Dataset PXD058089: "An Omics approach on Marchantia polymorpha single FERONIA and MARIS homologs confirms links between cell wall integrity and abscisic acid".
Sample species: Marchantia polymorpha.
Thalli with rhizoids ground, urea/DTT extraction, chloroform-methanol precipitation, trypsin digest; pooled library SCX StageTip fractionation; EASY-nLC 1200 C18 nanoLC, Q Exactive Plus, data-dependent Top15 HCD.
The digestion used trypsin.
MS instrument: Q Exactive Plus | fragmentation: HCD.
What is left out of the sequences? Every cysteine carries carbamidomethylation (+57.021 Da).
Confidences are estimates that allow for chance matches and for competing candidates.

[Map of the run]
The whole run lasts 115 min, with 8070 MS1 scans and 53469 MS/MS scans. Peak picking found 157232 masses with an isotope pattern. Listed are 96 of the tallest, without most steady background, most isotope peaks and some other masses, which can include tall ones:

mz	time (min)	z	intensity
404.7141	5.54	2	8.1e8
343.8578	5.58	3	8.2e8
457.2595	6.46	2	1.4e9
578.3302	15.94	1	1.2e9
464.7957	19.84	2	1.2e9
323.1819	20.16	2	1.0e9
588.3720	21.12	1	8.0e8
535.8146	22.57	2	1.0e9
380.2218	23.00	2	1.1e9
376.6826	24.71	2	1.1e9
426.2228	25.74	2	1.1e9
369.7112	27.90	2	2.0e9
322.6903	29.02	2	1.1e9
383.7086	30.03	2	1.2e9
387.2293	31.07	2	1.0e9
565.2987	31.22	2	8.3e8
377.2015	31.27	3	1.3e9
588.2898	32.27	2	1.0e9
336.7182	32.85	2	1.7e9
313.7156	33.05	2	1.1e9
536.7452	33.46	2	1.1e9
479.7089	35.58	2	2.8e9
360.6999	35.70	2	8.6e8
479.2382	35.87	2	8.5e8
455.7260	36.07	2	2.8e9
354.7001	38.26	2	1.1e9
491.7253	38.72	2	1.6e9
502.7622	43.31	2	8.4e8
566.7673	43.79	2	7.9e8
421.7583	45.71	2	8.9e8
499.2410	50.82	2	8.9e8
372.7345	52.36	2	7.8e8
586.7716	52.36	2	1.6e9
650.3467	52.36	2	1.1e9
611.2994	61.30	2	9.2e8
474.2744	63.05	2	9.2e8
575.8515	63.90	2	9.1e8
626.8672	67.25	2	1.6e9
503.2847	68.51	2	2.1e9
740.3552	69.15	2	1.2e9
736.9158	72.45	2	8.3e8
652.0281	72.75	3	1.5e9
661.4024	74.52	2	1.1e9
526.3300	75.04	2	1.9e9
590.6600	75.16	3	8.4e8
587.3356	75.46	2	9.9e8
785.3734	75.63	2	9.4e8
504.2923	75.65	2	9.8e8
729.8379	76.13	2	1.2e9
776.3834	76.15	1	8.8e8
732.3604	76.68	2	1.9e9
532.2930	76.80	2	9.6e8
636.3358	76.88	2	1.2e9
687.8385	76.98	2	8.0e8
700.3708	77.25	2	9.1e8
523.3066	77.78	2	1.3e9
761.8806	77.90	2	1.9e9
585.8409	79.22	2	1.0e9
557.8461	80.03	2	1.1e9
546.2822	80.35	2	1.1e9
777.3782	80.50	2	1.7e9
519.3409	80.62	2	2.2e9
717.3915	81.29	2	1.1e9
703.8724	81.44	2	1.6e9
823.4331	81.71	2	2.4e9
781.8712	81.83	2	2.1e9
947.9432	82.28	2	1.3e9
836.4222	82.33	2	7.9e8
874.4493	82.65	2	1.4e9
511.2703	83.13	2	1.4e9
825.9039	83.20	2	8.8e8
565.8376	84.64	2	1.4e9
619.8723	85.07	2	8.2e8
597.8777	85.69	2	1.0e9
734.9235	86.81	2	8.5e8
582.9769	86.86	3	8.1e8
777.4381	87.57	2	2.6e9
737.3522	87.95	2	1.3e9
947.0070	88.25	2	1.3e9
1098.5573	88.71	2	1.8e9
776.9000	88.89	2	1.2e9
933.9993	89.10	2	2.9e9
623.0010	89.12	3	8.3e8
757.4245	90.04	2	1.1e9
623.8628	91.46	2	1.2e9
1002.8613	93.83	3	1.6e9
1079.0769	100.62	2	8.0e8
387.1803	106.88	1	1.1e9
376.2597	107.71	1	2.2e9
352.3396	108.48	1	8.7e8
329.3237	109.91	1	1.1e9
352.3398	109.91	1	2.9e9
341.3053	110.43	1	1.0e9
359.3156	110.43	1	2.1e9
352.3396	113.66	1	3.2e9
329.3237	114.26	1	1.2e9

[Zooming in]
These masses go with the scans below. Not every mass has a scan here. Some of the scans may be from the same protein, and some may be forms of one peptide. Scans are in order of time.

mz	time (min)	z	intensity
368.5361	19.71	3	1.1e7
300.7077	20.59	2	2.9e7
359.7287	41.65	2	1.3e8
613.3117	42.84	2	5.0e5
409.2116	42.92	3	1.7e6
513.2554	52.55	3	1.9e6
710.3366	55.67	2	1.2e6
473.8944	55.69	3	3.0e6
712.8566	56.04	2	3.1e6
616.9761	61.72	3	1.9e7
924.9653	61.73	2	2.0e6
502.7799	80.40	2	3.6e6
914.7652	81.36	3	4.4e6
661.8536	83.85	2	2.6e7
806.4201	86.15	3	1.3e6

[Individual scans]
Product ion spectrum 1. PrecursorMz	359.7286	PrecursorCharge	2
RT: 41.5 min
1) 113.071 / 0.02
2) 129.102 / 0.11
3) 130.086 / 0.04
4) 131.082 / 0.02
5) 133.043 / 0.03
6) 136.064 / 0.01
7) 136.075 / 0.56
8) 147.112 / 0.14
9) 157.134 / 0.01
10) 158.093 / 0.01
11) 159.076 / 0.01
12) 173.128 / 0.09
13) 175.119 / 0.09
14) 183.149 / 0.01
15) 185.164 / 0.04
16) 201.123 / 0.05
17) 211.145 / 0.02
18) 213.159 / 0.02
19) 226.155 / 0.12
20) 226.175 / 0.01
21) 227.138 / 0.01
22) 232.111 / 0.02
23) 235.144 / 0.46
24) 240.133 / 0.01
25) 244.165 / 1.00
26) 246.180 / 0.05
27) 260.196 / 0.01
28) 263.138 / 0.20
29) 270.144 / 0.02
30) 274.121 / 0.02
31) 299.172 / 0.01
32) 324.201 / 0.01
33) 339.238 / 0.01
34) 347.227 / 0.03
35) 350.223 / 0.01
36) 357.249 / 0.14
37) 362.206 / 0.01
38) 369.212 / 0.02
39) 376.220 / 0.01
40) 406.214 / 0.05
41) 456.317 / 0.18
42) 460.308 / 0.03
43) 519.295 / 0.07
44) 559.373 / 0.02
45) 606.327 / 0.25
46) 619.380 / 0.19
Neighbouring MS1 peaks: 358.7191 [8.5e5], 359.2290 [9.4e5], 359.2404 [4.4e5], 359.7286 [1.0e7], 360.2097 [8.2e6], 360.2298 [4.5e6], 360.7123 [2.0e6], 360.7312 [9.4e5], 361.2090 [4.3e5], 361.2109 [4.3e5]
Best match: unassigned

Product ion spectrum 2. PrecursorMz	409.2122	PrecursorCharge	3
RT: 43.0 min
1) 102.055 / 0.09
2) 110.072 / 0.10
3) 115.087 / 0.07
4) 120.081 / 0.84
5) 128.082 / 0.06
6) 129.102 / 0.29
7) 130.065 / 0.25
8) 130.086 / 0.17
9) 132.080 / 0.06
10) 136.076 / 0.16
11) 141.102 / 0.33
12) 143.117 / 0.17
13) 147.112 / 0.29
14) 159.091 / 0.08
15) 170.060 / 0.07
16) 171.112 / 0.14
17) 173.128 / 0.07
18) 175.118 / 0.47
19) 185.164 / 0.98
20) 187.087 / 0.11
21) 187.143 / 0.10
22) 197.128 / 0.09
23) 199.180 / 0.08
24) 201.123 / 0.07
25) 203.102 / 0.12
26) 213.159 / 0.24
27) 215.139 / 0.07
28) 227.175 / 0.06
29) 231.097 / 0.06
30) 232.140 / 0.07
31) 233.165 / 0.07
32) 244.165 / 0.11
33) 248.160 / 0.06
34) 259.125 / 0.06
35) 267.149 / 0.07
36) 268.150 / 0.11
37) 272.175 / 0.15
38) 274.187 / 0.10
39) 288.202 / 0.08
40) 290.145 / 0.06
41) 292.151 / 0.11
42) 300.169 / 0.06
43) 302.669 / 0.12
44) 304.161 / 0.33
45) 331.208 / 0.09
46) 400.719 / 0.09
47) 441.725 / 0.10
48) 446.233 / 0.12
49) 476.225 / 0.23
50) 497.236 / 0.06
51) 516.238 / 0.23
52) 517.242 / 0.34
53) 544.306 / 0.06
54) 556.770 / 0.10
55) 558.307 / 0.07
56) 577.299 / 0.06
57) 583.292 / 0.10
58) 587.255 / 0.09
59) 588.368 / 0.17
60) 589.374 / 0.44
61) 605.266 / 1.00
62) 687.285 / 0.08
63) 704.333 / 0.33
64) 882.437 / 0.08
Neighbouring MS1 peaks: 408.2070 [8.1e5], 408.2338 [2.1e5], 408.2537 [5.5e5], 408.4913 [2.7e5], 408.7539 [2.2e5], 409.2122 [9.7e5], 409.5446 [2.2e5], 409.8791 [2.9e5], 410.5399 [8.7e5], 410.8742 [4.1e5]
Best match: ITEADLHDVGR
Estimated confidence: very high
Interpreted peaks:
ion	m/z
y1	175.12
y2	232.14
y3	331.21
y4	446.23
y5	583.29
y5++	292.15
y8	882.44
y8++	441.73
y10++	556.77
b2	215.14
y9-H2O++	497.24
b2-H2O	197.13
a2	187.14
imm(E)	102.06
imm(H)	110.07

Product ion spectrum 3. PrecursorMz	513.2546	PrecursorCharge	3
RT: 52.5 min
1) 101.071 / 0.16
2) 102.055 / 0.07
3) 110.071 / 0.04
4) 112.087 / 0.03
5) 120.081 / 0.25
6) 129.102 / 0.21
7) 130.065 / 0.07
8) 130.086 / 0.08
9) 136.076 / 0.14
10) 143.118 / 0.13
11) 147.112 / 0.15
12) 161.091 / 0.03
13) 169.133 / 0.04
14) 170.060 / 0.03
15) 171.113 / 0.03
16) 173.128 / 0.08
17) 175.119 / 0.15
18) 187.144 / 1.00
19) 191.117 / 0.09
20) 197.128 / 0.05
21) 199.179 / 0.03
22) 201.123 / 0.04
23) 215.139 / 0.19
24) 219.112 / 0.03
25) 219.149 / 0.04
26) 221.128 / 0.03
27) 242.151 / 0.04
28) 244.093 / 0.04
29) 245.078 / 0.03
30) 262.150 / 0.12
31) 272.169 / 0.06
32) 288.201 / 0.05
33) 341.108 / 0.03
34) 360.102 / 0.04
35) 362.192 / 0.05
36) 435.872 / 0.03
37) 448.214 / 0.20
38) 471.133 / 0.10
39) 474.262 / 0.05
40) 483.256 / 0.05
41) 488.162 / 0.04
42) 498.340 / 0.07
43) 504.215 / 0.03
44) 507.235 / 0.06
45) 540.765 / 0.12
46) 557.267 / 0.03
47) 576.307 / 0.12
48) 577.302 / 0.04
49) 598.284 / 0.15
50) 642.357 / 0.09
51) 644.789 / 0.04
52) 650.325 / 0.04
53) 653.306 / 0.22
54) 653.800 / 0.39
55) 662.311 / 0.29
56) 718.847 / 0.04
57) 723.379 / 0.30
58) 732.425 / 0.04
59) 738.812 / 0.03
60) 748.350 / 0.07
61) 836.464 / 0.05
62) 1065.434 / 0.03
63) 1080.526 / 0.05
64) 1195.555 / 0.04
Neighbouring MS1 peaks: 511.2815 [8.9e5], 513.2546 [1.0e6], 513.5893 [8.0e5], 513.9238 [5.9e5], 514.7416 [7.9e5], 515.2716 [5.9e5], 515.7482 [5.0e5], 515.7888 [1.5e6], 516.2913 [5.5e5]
Best match: TLQDDEIFKGESR
Estimated confidence: very high
Interpreted peaks:
ion	m/z
y1	175.12
y2	262.15
y4	448.21
y5	576.31
y6	723.38
y6++	362.19
y7	836.46
y8++	483.26
y9	1080.53
y9++	540.77
y10	1195.56
y10++	598.28
y11++	662.31
y12++	718.85
b2	215.14
y11-H2O++	653.31
y11-NH3++	653.80
b2-H2O	197.13
a2	187.14
LQ internal	242.15
QD internal	244.09
DE internal	245.08
DDE internal	360.10
QDDE internal	488.16
imm(Q)	101.07
imm(E)	102.06
imm(R-NH3)	112.09
imm(F)	120.08

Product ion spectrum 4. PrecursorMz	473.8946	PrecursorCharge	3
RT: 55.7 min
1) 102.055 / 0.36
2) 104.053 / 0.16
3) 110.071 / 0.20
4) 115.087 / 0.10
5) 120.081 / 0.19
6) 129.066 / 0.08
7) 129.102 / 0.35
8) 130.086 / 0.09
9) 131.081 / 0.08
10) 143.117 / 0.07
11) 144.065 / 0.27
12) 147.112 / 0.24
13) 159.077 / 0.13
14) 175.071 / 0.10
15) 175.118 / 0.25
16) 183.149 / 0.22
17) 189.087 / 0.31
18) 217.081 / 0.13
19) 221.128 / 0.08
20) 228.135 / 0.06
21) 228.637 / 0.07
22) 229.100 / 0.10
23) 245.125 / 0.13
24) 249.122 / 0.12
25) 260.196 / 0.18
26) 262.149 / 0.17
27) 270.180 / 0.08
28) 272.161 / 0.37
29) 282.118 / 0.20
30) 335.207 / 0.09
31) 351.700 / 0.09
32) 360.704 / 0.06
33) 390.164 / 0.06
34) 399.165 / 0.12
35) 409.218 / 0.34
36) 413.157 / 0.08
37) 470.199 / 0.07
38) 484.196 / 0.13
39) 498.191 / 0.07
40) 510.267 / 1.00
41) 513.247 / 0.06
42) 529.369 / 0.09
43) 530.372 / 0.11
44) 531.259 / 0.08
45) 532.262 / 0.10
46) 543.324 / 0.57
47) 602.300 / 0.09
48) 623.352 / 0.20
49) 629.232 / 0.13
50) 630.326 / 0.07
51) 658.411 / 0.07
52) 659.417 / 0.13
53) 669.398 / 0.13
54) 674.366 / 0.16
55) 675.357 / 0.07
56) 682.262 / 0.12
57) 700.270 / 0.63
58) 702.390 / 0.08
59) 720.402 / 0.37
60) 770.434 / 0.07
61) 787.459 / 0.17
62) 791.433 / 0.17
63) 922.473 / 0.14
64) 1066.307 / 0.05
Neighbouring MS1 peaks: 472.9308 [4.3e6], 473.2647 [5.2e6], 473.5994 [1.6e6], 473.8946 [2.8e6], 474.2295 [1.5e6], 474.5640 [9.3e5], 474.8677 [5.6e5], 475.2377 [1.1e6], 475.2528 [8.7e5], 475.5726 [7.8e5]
Best match: DTSGHMAPITFSR
Estimated confidence: very high
Interpreted peaks:
ion	m/z
y1	175.12
y2	262.15
y3	409.22
y4	510.27
y5	623.35
y6	720.40
y6++	360.70
y7	791.43
y8	922.47
y11++	602.30
b2	217.08
b5	498.19
b6	629.23
b7	700.27
b8++	399.17
y2-NH3	245.13
y6-H2O	702.39
y6-H2O++	351.70
b7-H2O	682.26
b8-H2O++	390.16
a2	189.09
a5	470.20
TF-CO internal	221.13
TF internal	249.12
SGH internal	282.12
SGHM internal	413.16
imm(M)	104.05
imm(H)	110.07
imm(F)	120.08
Likely interfering peptide: SSKPMVEEGLVIK [z=3] - y1 147.11, b2 175.07, y2 260.20, y5 529.37, b5 531.26, b6 630.33, y6 658.41

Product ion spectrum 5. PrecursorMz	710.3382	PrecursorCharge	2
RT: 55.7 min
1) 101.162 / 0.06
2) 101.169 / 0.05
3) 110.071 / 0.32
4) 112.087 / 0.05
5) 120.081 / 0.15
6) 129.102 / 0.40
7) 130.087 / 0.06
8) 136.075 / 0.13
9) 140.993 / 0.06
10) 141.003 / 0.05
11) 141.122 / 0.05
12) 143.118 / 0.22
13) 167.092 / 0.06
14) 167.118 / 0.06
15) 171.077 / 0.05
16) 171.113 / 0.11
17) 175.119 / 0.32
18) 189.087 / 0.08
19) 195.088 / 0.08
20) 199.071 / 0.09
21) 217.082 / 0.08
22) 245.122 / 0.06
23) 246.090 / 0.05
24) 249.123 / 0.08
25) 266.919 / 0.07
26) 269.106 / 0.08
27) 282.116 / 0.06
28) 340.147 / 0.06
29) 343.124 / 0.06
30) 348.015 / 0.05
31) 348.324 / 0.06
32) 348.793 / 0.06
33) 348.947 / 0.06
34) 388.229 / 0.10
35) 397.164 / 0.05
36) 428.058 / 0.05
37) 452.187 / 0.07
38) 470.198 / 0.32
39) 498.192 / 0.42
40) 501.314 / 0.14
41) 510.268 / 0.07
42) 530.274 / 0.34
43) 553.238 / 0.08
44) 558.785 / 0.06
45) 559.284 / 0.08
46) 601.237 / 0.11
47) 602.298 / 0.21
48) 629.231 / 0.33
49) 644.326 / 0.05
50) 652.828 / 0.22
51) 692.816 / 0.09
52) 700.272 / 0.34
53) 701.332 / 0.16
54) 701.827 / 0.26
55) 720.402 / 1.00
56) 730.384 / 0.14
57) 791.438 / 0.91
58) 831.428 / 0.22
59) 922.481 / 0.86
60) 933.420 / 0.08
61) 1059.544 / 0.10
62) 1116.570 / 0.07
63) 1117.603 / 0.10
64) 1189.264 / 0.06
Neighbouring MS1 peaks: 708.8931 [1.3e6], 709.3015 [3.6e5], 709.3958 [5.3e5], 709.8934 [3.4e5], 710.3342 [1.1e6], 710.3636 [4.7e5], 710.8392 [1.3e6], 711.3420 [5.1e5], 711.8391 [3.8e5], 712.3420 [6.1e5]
Same neutral mass as scan 4, in a different charge state and at about the same time. Recurring here: scan 4's b6, b7, y1, y4, y6, y7, y8 and y11++.
Best match: DTSGHMAPITFSR
Estimated confidence: very high
Interpreted peaks:
ion	m/z
y1	175.12
y4	510.27
y6	720.40
y7	791.44
y8	922.48
y9	1059.54
y9++	530.27
y10	1116.57
y10++	558.79
y11++	602.30
y12++	652.83
b2	217.08
b5	498.19
b6	629.23
b7	700.27
y2-NH3	245.12
b2-H2O	199.07
b4-H2O	343.12
a2	189.09
a5	470.20
a6	601.24
parent-H2O++	701.33
parent-NH3++	701.83
GH-CO internal	167.09
GH internal	195.09
TF internal	249.12
HM internal	269.11
HMA internal	340.15
GHMA internal	397.16
imm(H)	110.07
imm(R-NH3)	112.09
imm(F)	120.08
y10++ iso1	559.28

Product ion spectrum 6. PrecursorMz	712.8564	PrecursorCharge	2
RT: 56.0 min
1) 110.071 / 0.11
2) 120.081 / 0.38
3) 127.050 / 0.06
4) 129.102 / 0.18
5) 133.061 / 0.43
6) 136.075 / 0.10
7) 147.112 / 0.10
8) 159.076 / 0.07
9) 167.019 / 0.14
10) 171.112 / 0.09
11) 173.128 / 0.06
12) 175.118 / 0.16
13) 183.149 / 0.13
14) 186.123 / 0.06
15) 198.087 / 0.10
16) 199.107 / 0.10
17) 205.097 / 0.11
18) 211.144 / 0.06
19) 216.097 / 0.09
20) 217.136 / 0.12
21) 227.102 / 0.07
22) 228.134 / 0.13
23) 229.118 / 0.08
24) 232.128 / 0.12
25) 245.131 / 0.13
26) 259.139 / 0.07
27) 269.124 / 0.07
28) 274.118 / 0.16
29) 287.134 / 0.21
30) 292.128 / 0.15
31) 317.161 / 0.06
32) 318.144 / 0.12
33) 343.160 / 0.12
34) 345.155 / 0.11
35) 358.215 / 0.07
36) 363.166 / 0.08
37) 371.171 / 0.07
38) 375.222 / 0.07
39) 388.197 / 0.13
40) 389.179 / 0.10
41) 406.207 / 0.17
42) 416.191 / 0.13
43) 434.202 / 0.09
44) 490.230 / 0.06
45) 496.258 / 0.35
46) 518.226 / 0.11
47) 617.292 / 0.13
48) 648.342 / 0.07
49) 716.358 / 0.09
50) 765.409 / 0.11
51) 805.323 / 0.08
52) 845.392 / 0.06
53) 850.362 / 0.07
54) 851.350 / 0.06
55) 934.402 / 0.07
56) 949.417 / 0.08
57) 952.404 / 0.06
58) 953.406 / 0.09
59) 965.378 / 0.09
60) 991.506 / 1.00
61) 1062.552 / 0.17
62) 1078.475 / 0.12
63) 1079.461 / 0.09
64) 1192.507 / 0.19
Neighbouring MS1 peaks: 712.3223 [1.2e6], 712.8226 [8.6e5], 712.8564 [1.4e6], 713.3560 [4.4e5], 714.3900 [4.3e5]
Best match: FGSAAPEGAYVVEK
Estimated confidence: very high
Interpreted peaks:
ion	m/z
y1	147.11
y3	375.22
y7	765.41
y9	991.51
y9++	496.26
y10	1062.55
b2	205.10
b3	292.13
b4	363.17
b5	434.20
y1-H2O	129.10
b3-H2O	274.12
b4-H2O	345.16
b5-H2O	416.19
a5	406.21
GSA-H2O internal	198.09
GSA internal	216.10
GSAA internal	287.13
PEGAY internal	518.23
PEGAYV internal	617.29
imm(F)	120.08
imm(Y)	136.08

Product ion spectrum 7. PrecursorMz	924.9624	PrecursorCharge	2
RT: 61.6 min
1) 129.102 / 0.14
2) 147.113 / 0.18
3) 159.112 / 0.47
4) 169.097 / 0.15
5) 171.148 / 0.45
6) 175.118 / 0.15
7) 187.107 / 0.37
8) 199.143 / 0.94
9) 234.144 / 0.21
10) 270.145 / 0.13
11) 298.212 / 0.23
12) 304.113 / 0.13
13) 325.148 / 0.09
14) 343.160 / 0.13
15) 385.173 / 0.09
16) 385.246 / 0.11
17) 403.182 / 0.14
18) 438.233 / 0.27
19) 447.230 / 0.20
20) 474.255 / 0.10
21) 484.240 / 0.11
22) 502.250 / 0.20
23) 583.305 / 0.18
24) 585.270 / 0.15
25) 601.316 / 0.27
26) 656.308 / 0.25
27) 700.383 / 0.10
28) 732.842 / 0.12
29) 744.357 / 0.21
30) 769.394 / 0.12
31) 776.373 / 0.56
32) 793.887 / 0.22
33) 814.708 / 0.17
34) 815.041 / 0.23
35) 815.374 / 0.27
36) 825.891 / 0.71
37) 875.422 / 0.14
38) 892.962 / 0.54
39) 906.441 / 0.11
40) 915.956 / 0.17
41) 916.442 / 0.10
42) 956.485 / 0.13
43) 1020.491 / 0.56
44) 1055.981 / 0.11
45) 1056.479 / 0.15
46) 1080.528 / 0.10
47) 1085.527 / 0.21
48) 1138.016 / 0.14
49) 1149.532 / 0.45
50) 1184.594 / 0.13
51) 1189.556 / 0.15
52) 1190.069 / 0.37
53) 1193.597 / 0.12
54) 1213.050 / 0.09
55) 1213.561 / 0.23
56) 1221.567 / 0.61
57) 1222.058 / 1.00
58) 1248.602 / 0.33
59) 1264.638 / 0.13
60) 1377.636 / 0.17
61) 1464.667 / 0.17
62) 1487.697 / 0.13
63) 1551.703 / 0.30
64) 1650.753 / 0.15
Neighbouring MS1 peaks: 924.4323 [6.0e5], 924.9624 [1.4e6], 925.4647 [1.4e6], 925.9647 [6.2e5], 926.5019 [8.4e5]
Best match: VVVSSEVEGGHLAM[Oxidation]GFSK
Estimated confidence: very high
Interpreted peaks:
ion	m/z
y1	147.11
y2	234.14
y4	438.23
y5	585.27
y6	656.31
y7	769.39
y8	906.44
y10	1020.49
y11	1149.53
y12	1248.60
y13	1377.64
y14	1464.67
y14++	732.84
y15	1551.70
y16	1650.75
y16++	825.89
y17++	875.42
b2	199.14
b3	298.21
b4	385.25
b6	601.32
b7	700.38
b11	1080.53
b12	1193.60
b13	1264.64
y1-H2O	129.10
y11-CH4SO	1085.53
y12-CH4SO	1184.59
y16-CH4SO++	793.89
b6-H2O	583.31
a2	171.15
parent-CH4SO++	892.96
parent-H2O++	915.96
parent-NH3++	916.44
VS-CO internal	159.11
VS-H2O internal	169.10
VS internal	187.11
SSE internal	304.11
VEGG internal	343.16
VSSE internal	403.18

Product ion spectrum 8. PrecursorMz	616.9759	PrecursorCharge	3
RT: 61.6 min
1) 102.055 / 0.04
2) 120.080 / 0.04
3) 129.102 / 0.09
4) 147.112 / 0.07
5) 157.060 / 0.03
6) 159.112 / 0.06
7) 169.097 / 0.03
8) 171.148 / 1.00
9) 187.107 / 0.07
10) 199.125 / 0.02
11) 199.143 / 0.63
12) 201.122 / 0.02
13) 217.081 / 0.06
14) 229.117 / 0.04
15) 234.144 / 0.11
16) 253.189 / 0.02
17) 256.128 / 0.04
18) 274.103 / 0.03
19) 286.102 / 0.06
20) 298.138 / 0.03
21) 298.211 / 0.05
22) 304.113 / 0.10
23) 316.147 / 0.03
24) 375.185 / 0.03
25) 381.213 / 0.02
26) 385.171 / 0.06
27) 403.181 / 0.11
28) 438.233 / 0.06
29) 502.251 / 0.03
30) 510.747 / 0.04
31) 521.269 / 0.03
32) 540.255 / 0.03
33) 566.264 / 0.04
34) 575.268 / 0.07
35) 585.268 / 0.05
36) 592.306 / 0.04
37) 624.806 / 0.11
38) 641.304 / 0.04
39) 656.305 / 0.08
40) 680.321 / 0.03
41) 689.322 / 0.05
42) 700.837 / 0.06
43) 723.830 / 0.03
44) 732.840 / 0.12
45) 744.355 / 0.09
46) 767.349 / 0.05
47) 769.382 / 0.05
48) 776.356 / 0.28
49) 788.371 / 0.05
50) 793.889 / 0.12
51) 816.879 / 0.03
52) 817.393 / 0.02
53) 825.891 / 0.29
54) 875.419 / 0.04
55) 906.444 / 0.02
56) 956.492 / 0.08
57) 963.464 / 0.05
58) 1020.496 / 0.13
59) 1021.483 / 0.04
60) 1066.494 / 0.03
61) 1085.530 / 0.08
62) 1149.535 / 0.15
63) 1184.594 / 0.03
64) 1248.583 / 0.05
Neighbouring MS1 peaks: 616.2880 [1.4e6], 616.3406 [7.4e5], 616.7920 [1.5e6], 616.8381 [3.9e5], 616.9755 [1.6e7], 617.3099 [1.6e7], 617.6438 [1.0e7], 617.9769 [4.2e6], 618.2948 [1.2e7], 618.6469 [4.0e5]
Same neutral mass as scan 7, at another charge and at about the same time. The peaks in common include scan 7's y7, y8, y10, y11, y12, y14++, y16++ and y17++.
Best match: VVVSSEVEGGHLAM[Oxidation]GFSK
Estimated confidence: very high
Interpreted peaks:
ion	m/z
y1	147.11
y2	234.14
y3	381.21
y4	438.23
y5	585.27
y6	656.31
y7	769.38
y8	906.44
y9	963.46
y10	1020.50
y10++	510.75
y11	1149.54
y11++	575.27
y12	1248.58
y12++	624.81
y13++	689.32
y14++	732.84
y15++	776.36
y16++	825.89
y17++	875.42
b2	199.14
b3	298.21
y1-H2O	129.10
y5-CH4SO	521.27
y6-CH4SO	592.31
y10-CH4SO	956.49
y11-CH4SO	1085.53
y11-H2O++	566.26
y12-CH4SO	1184.59
y13-H2O++	680.32
y14-CH4SO++	700.84
y14-H2O++	723.83
y15-CH4SO++	744.36
y15-H2O++	767.35
y16-CH4SO++	793.89
y16-H2O++	816.88
a2	171.15
EV-CO internal	201.12
SE internal	217.08
EV internal	229.12
SSE-H2O internal	286.10
SSE internal	304.11
VSSE internal	403.18
imm(E)	102.06
imm(F)	120.08
Likely interfering peptide: VSEQFTAM[Oxidation]FR [z=2] - b2 187.11, b3 316.15, y4 540.26, y5 641.30, y6 788.37

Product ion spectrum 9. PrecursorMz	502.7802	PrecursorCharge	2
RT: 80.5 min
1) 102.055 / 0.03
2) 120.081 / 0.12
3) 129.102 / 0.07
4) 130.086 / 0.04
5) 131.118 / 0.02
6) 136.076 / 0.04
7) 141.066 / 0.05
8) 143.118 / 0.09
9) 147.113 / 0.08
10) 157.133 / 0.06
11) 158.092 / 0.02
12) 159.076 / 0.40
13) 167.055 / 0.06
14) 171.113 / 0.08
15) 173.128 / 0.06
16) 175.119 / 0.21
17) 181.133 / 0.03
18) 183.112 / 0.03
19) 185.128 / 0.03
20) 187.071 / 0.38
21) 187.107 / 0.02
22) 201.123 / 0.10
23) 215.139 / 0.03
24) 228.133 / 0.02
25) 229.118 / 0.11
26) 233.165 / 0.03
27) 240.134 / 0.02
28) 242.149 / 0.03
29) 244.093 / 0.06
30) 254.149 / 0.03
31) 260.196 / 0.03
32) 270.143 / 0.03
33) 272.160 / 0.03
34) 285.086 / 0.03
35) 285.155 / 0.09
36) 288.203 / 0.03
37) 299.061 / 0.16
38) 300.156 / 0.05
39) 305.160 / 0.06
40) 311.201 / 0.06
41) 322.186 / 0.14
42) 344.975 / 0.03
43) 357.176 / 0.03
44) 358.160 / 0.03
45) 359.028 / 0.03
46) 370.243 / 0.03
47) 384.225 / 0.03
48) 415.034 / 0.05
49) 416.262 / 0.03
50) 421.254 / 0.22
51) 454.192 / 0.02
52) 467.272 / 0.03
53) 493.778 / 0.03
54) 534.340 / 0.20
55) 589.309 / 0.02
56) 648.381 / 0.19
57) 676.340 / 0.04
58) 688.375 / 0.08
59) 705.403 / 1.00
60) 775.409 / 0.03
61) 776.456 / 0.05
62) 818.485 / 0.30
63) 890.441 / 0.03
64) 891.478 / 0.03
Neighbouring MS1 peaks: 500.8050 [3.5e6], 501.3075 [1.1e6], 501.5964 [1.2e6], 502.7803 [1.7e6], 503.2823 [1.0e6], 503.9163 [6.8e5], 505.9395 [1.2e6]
Best match: DALGNLVFR
Estimated confidence: very high
Interpreted peaks:
ion	m/z
y1	175.12
y2	322.19
y3	421.25
y4	534.34
y5	648.38
y6	705.40
y7	818.49
b2	187.07
b3	300.16
b4	357.18
y1-NH3	158.09
y2-NH3	305.16
y6-NH3	688.38
b5-NH3	454.19
a2	159.08
a3	272.16
parent-H2O++	493.78
LG-CO internal	143.12
AL-CO internal	157.13
LG internal	171.11
AL internal	185.13
NL internal	228.13
ALG internal	242.15
LGN internal	285.16
GNLV internal	384.23
imm(F)	120.08

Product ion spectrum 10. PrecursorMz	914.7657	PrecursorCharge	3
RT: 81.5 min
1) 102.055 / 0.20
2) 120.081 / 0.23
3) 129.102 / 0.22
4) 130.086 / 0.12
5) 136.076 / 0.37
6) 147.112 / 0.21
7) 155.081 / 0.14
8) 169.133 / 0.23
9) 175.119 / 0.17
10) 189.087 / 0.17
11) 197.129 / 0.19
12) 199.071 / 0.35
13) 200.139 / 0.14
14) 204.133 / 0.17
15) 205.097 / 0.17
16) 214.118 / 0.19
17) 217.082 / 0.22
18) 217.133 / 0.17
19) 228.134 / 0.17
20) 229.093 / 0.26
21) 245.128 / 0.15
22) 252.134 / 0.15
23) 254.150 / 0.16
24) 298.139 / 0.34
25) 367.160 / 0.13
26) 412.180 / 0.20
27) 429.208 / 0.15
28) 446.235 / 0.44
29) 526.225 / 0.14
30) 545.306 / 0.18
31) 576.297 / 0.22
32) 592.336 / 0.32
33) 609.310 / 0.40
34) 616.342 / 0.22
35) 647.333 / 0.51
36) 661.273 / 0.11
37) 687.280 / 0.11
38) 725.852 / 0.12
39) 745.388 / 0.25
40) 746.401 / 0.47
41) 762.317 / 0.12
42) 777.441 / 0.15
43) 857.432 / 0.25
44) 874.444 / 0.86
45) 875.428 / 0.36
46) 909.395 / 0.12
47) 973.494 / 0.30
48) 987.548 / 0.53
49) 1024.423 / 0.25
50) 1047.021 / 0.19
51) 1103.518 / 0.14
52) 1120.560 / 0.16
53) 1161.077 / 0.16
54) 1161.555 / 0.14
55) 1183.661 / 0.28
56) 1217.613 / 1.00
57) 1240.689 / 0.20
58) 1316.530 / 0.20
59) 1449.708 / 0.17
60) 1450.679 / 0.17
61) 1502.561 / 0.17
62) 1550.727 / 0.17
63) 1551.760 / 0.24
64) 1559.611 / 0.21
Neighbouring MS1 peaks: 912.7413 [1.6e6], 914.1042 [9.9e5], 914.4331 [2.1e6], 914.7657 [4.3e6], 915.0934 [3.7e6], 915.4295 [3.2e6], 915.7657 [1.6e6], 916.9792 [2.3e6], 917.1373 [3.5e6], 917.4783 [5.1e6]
Best match: TQM[Oxidation]HFTFDYEGEGPVIQVATEQAK
Estimated confidence: very high
Interpreted peaks:
ion	m/z
y1	147.11
y5	576.30
y6	647.33
y7	746.40
y9	987.55
y11	1183.66
y11++	592.34
y12	1240.69
b5	661.27
b6	762.32
b7	909.40
b8	1024.42
b10	1316.53
b11++	687.28
b12	1502.56
b13	1559.61
y1-H2O	129.10
y1-NH3	130.09
y2-H2O	200.14
y8-NH3	857.43
GPV internal	254.15
imm(E)	102.06
imm(F)	120.08
imm(Y)	136.08

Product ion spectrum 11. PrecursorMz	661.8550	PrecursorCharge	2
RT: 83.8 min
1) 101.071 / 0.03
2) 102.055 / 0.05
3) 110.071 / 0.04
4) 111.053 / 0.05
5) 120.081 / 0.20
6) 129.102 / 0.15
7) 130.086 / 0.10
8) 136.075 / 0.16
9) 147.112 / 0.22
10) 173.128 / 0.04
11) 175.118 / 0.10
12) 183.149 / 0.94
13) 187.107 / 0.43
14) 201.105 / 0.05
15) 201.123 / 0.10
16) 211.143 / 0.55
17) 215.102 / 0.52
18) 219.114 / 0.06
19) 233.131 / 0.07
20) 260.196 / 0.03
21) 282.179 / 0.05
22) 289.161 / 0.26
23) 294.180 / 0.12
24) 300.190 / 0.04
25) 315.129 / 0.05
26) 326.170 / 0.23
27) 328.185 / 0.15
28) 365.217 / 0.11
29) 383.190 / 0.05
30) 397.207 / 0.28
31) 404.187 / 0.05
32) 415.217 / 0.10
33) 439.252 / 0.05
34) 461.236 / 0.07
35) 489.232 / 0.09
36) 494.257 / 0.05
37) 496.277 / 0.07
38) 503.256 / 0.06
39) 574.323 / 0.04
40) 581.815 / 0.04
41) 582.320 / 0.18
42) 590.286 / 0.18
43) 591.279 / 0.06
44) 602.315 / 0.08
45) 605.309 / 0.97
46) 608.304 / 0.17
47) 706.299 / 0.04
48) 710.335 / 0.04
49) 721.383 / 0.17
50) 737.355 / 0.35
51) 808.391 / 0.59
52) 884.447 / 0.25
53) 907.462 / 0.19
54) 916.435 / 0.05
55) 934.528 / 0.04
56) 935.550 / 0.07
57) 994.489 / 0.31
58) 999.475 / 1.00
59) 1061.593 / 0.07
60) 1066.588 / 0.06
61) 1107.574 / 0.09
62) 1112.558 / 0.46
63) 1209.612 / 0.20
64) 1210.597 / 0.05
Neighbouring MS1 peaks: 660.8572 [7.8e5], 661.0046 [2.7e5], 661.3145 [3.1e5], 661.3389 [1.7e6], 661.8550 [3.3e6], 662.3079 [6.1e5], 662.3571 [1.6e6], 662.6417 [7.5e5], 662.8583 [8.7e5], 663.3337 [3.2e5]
Best match: IPIDYINEAFK
Estimated confidence: very high
Interpreted peaks:
ion	m/z
y1	147.11
y2	294.18
y3	365.22
y4	494.26
y5	608.30
y6	721.38
y7	884.45
y8	999.48
y9	1112.56
y10	1209.61
y10++	605.31
b2	211.14
b4	439.25
b5	602.32
y1-H2O	129.10
y1-NH3	130.09
y5-H2O	590.29
y5-NH3	591.28
a2	183.15
a5	574.32
NEA internal	315.13
PID internal	326.17
PIDY internal	489.23
imm(E)	102.06
imm(F)	120.08
imm(Y)	136.08

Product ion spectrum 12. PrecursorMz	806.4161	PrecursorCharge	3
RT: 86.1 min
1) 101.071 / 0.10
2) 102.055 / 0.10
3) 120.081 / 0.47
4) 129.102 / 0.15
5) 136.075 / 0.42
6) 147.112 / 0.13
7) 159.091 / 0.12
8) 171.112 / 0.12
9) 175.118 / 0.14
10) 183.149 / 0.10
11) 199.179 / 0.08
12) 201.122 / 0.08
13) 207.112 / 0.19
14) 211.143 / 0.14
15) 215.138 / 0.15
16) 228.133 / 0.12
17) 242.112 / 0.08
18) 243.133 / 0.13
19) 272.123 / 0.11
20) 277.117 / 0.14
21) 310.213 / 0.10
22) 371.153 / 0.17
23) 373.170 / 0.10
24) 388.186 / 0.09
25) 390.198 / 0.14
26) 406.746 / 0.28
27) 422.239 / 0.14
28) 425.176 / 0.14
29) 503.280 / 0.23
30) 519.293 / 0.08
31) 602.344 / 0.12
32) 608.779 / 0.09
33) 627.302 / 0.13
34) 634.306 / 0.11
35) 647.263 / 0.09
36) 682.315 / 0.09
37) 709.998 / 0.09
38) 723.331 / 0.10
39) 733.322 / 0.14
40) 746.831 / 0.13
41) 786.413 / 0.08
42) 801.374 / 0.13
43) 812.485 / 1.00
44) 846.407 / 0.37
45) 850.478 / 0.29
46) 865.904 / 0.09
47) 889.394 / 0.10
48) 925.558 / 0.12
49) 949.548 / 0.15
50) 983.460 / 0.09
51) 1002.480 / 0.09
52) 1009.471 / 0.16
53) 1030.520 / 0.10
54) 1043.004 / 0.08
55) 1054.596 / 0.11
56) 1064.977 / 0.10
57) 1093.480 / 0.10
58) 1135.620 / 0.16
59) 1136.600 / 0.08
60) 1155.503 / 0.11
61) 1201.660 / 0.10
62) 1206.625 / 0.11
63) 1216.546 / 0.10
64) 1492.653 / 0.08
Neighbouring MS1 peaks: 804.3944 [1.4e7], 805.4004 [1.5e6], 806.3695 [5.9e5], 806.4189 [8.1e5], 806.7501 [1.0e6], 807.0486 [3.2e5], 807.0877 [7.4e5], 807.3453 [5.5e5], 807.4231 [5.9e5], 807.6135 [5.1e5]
Best match: SAHEPPNLPSGEFEIPLVIQDK
Estimated confidence: very high
Interpreted peaks:
ion	m/z
y1	147.11
y3	390.20
y4	503.28
y5	602.34
y7	812.49
y7++	406.75
y8	925.56
y9	1054.60
y10	1201.66
y14++	786.41
b4	425.18
b7	733.32
b8	846.41
b12	1216.55
b12++	608.78
b13++	682.32
b14	1492.65
b14++	746.83
y1-H2O	129.10
y3-NH3	373.17
y4-H2O++	243.13
y9-NH3++	519.29
LP-CO internal	183.15
LP internal	211.14
NL internal	228.13
PSG internal	242.11
EF internal	277.12
PLV internal	310.21
PSGE internal	371.15
PPNL internal	422.24
PSGEFE internal	647.26
imm(Q)	101.07
imm(E)	102.06
imm(F)	120.08

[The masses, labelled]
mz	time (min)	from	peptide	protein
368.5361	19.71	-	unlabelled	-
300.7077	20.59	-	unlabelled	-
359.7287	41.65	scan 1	unlabelled	-
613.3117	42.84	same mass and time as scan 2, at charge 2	ITEADLHDVGR	PHD-type domain-containing protein (A0AAF6AQ90)
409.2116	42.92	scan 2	ITEADLHDVGR	PHD-type domain-containing protein (A0AAF6AQ90)
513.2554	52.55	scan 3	TLQDDEIFKGESR	PHD-type domain-containing protein (A0AAF6AQ90)
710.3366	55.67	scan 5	DTSGHMAPITFSR	Enoyl reductase (ER) domain-containing protein (A0A176WE60)
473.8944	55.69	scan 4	DTSGHMAPITFSR	Enoyl reductase (ER) domain-containing protein (A0A176WE60)
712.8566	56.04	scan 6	FGSAAPEGAYVVEK	Bet v I/Major latex protein domain-containing protein (A0A176VFM2)
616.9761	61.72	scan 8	VVVSSEVEGGHLAM[Oxidation]GFSK	Bet v I/Major latex protein domain-containing protein (A0A176VFM2)
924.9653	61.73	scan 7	VVVSSEVEGGHLAM[Oxidation]GFSK	Bet v I/Major latex protein domain-containing protein (A0A176VFM2)
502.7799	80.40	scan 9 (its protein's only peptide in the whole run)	DALGNLVFR	HNH nuclease domain-containing protein (A0A176VLH0) (rests on one peptide)
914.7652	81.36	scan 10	TQM[Oxidation]HFTFDYEGEGPVIQVATEQAK	Bet v I/Major latex protein domain-containing protein (A0A176VFM2)
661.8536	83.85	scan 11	IPIDYINEAFK	Enoyl reductase (ER) domain-containing protein (A0A176WE60)
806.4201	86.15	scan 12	SAHEPPNLPSGEFEIPLVIQDK	Plastocyanin-like domain-containing protein (A0AAF6BA80)

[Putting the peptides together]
- Scans 2 and 3: 2 peptides of PHD-type domain-containing protein (Mp_1g14790, A0AAF6AQ90). These scans cover residues 592-604 and 983-993 of its 1271 residues.
- Scans 4, 5 and 11: 2 peptides of Enoyl reductase (ER) domain-containing protein (AXG93_4877s1070, A0A176WE60). These scans cover residues 14-26 and 323-333 of its 356 residues.
- Scans 6, 7, 8 and 10: 3 peptides of Bet v I/Major latex protein domain-containing protein (AXG93_1847s1210, A0A176VFM2). These scans cover residues 57-70, 80-97 and 111-134 of its 157 residues.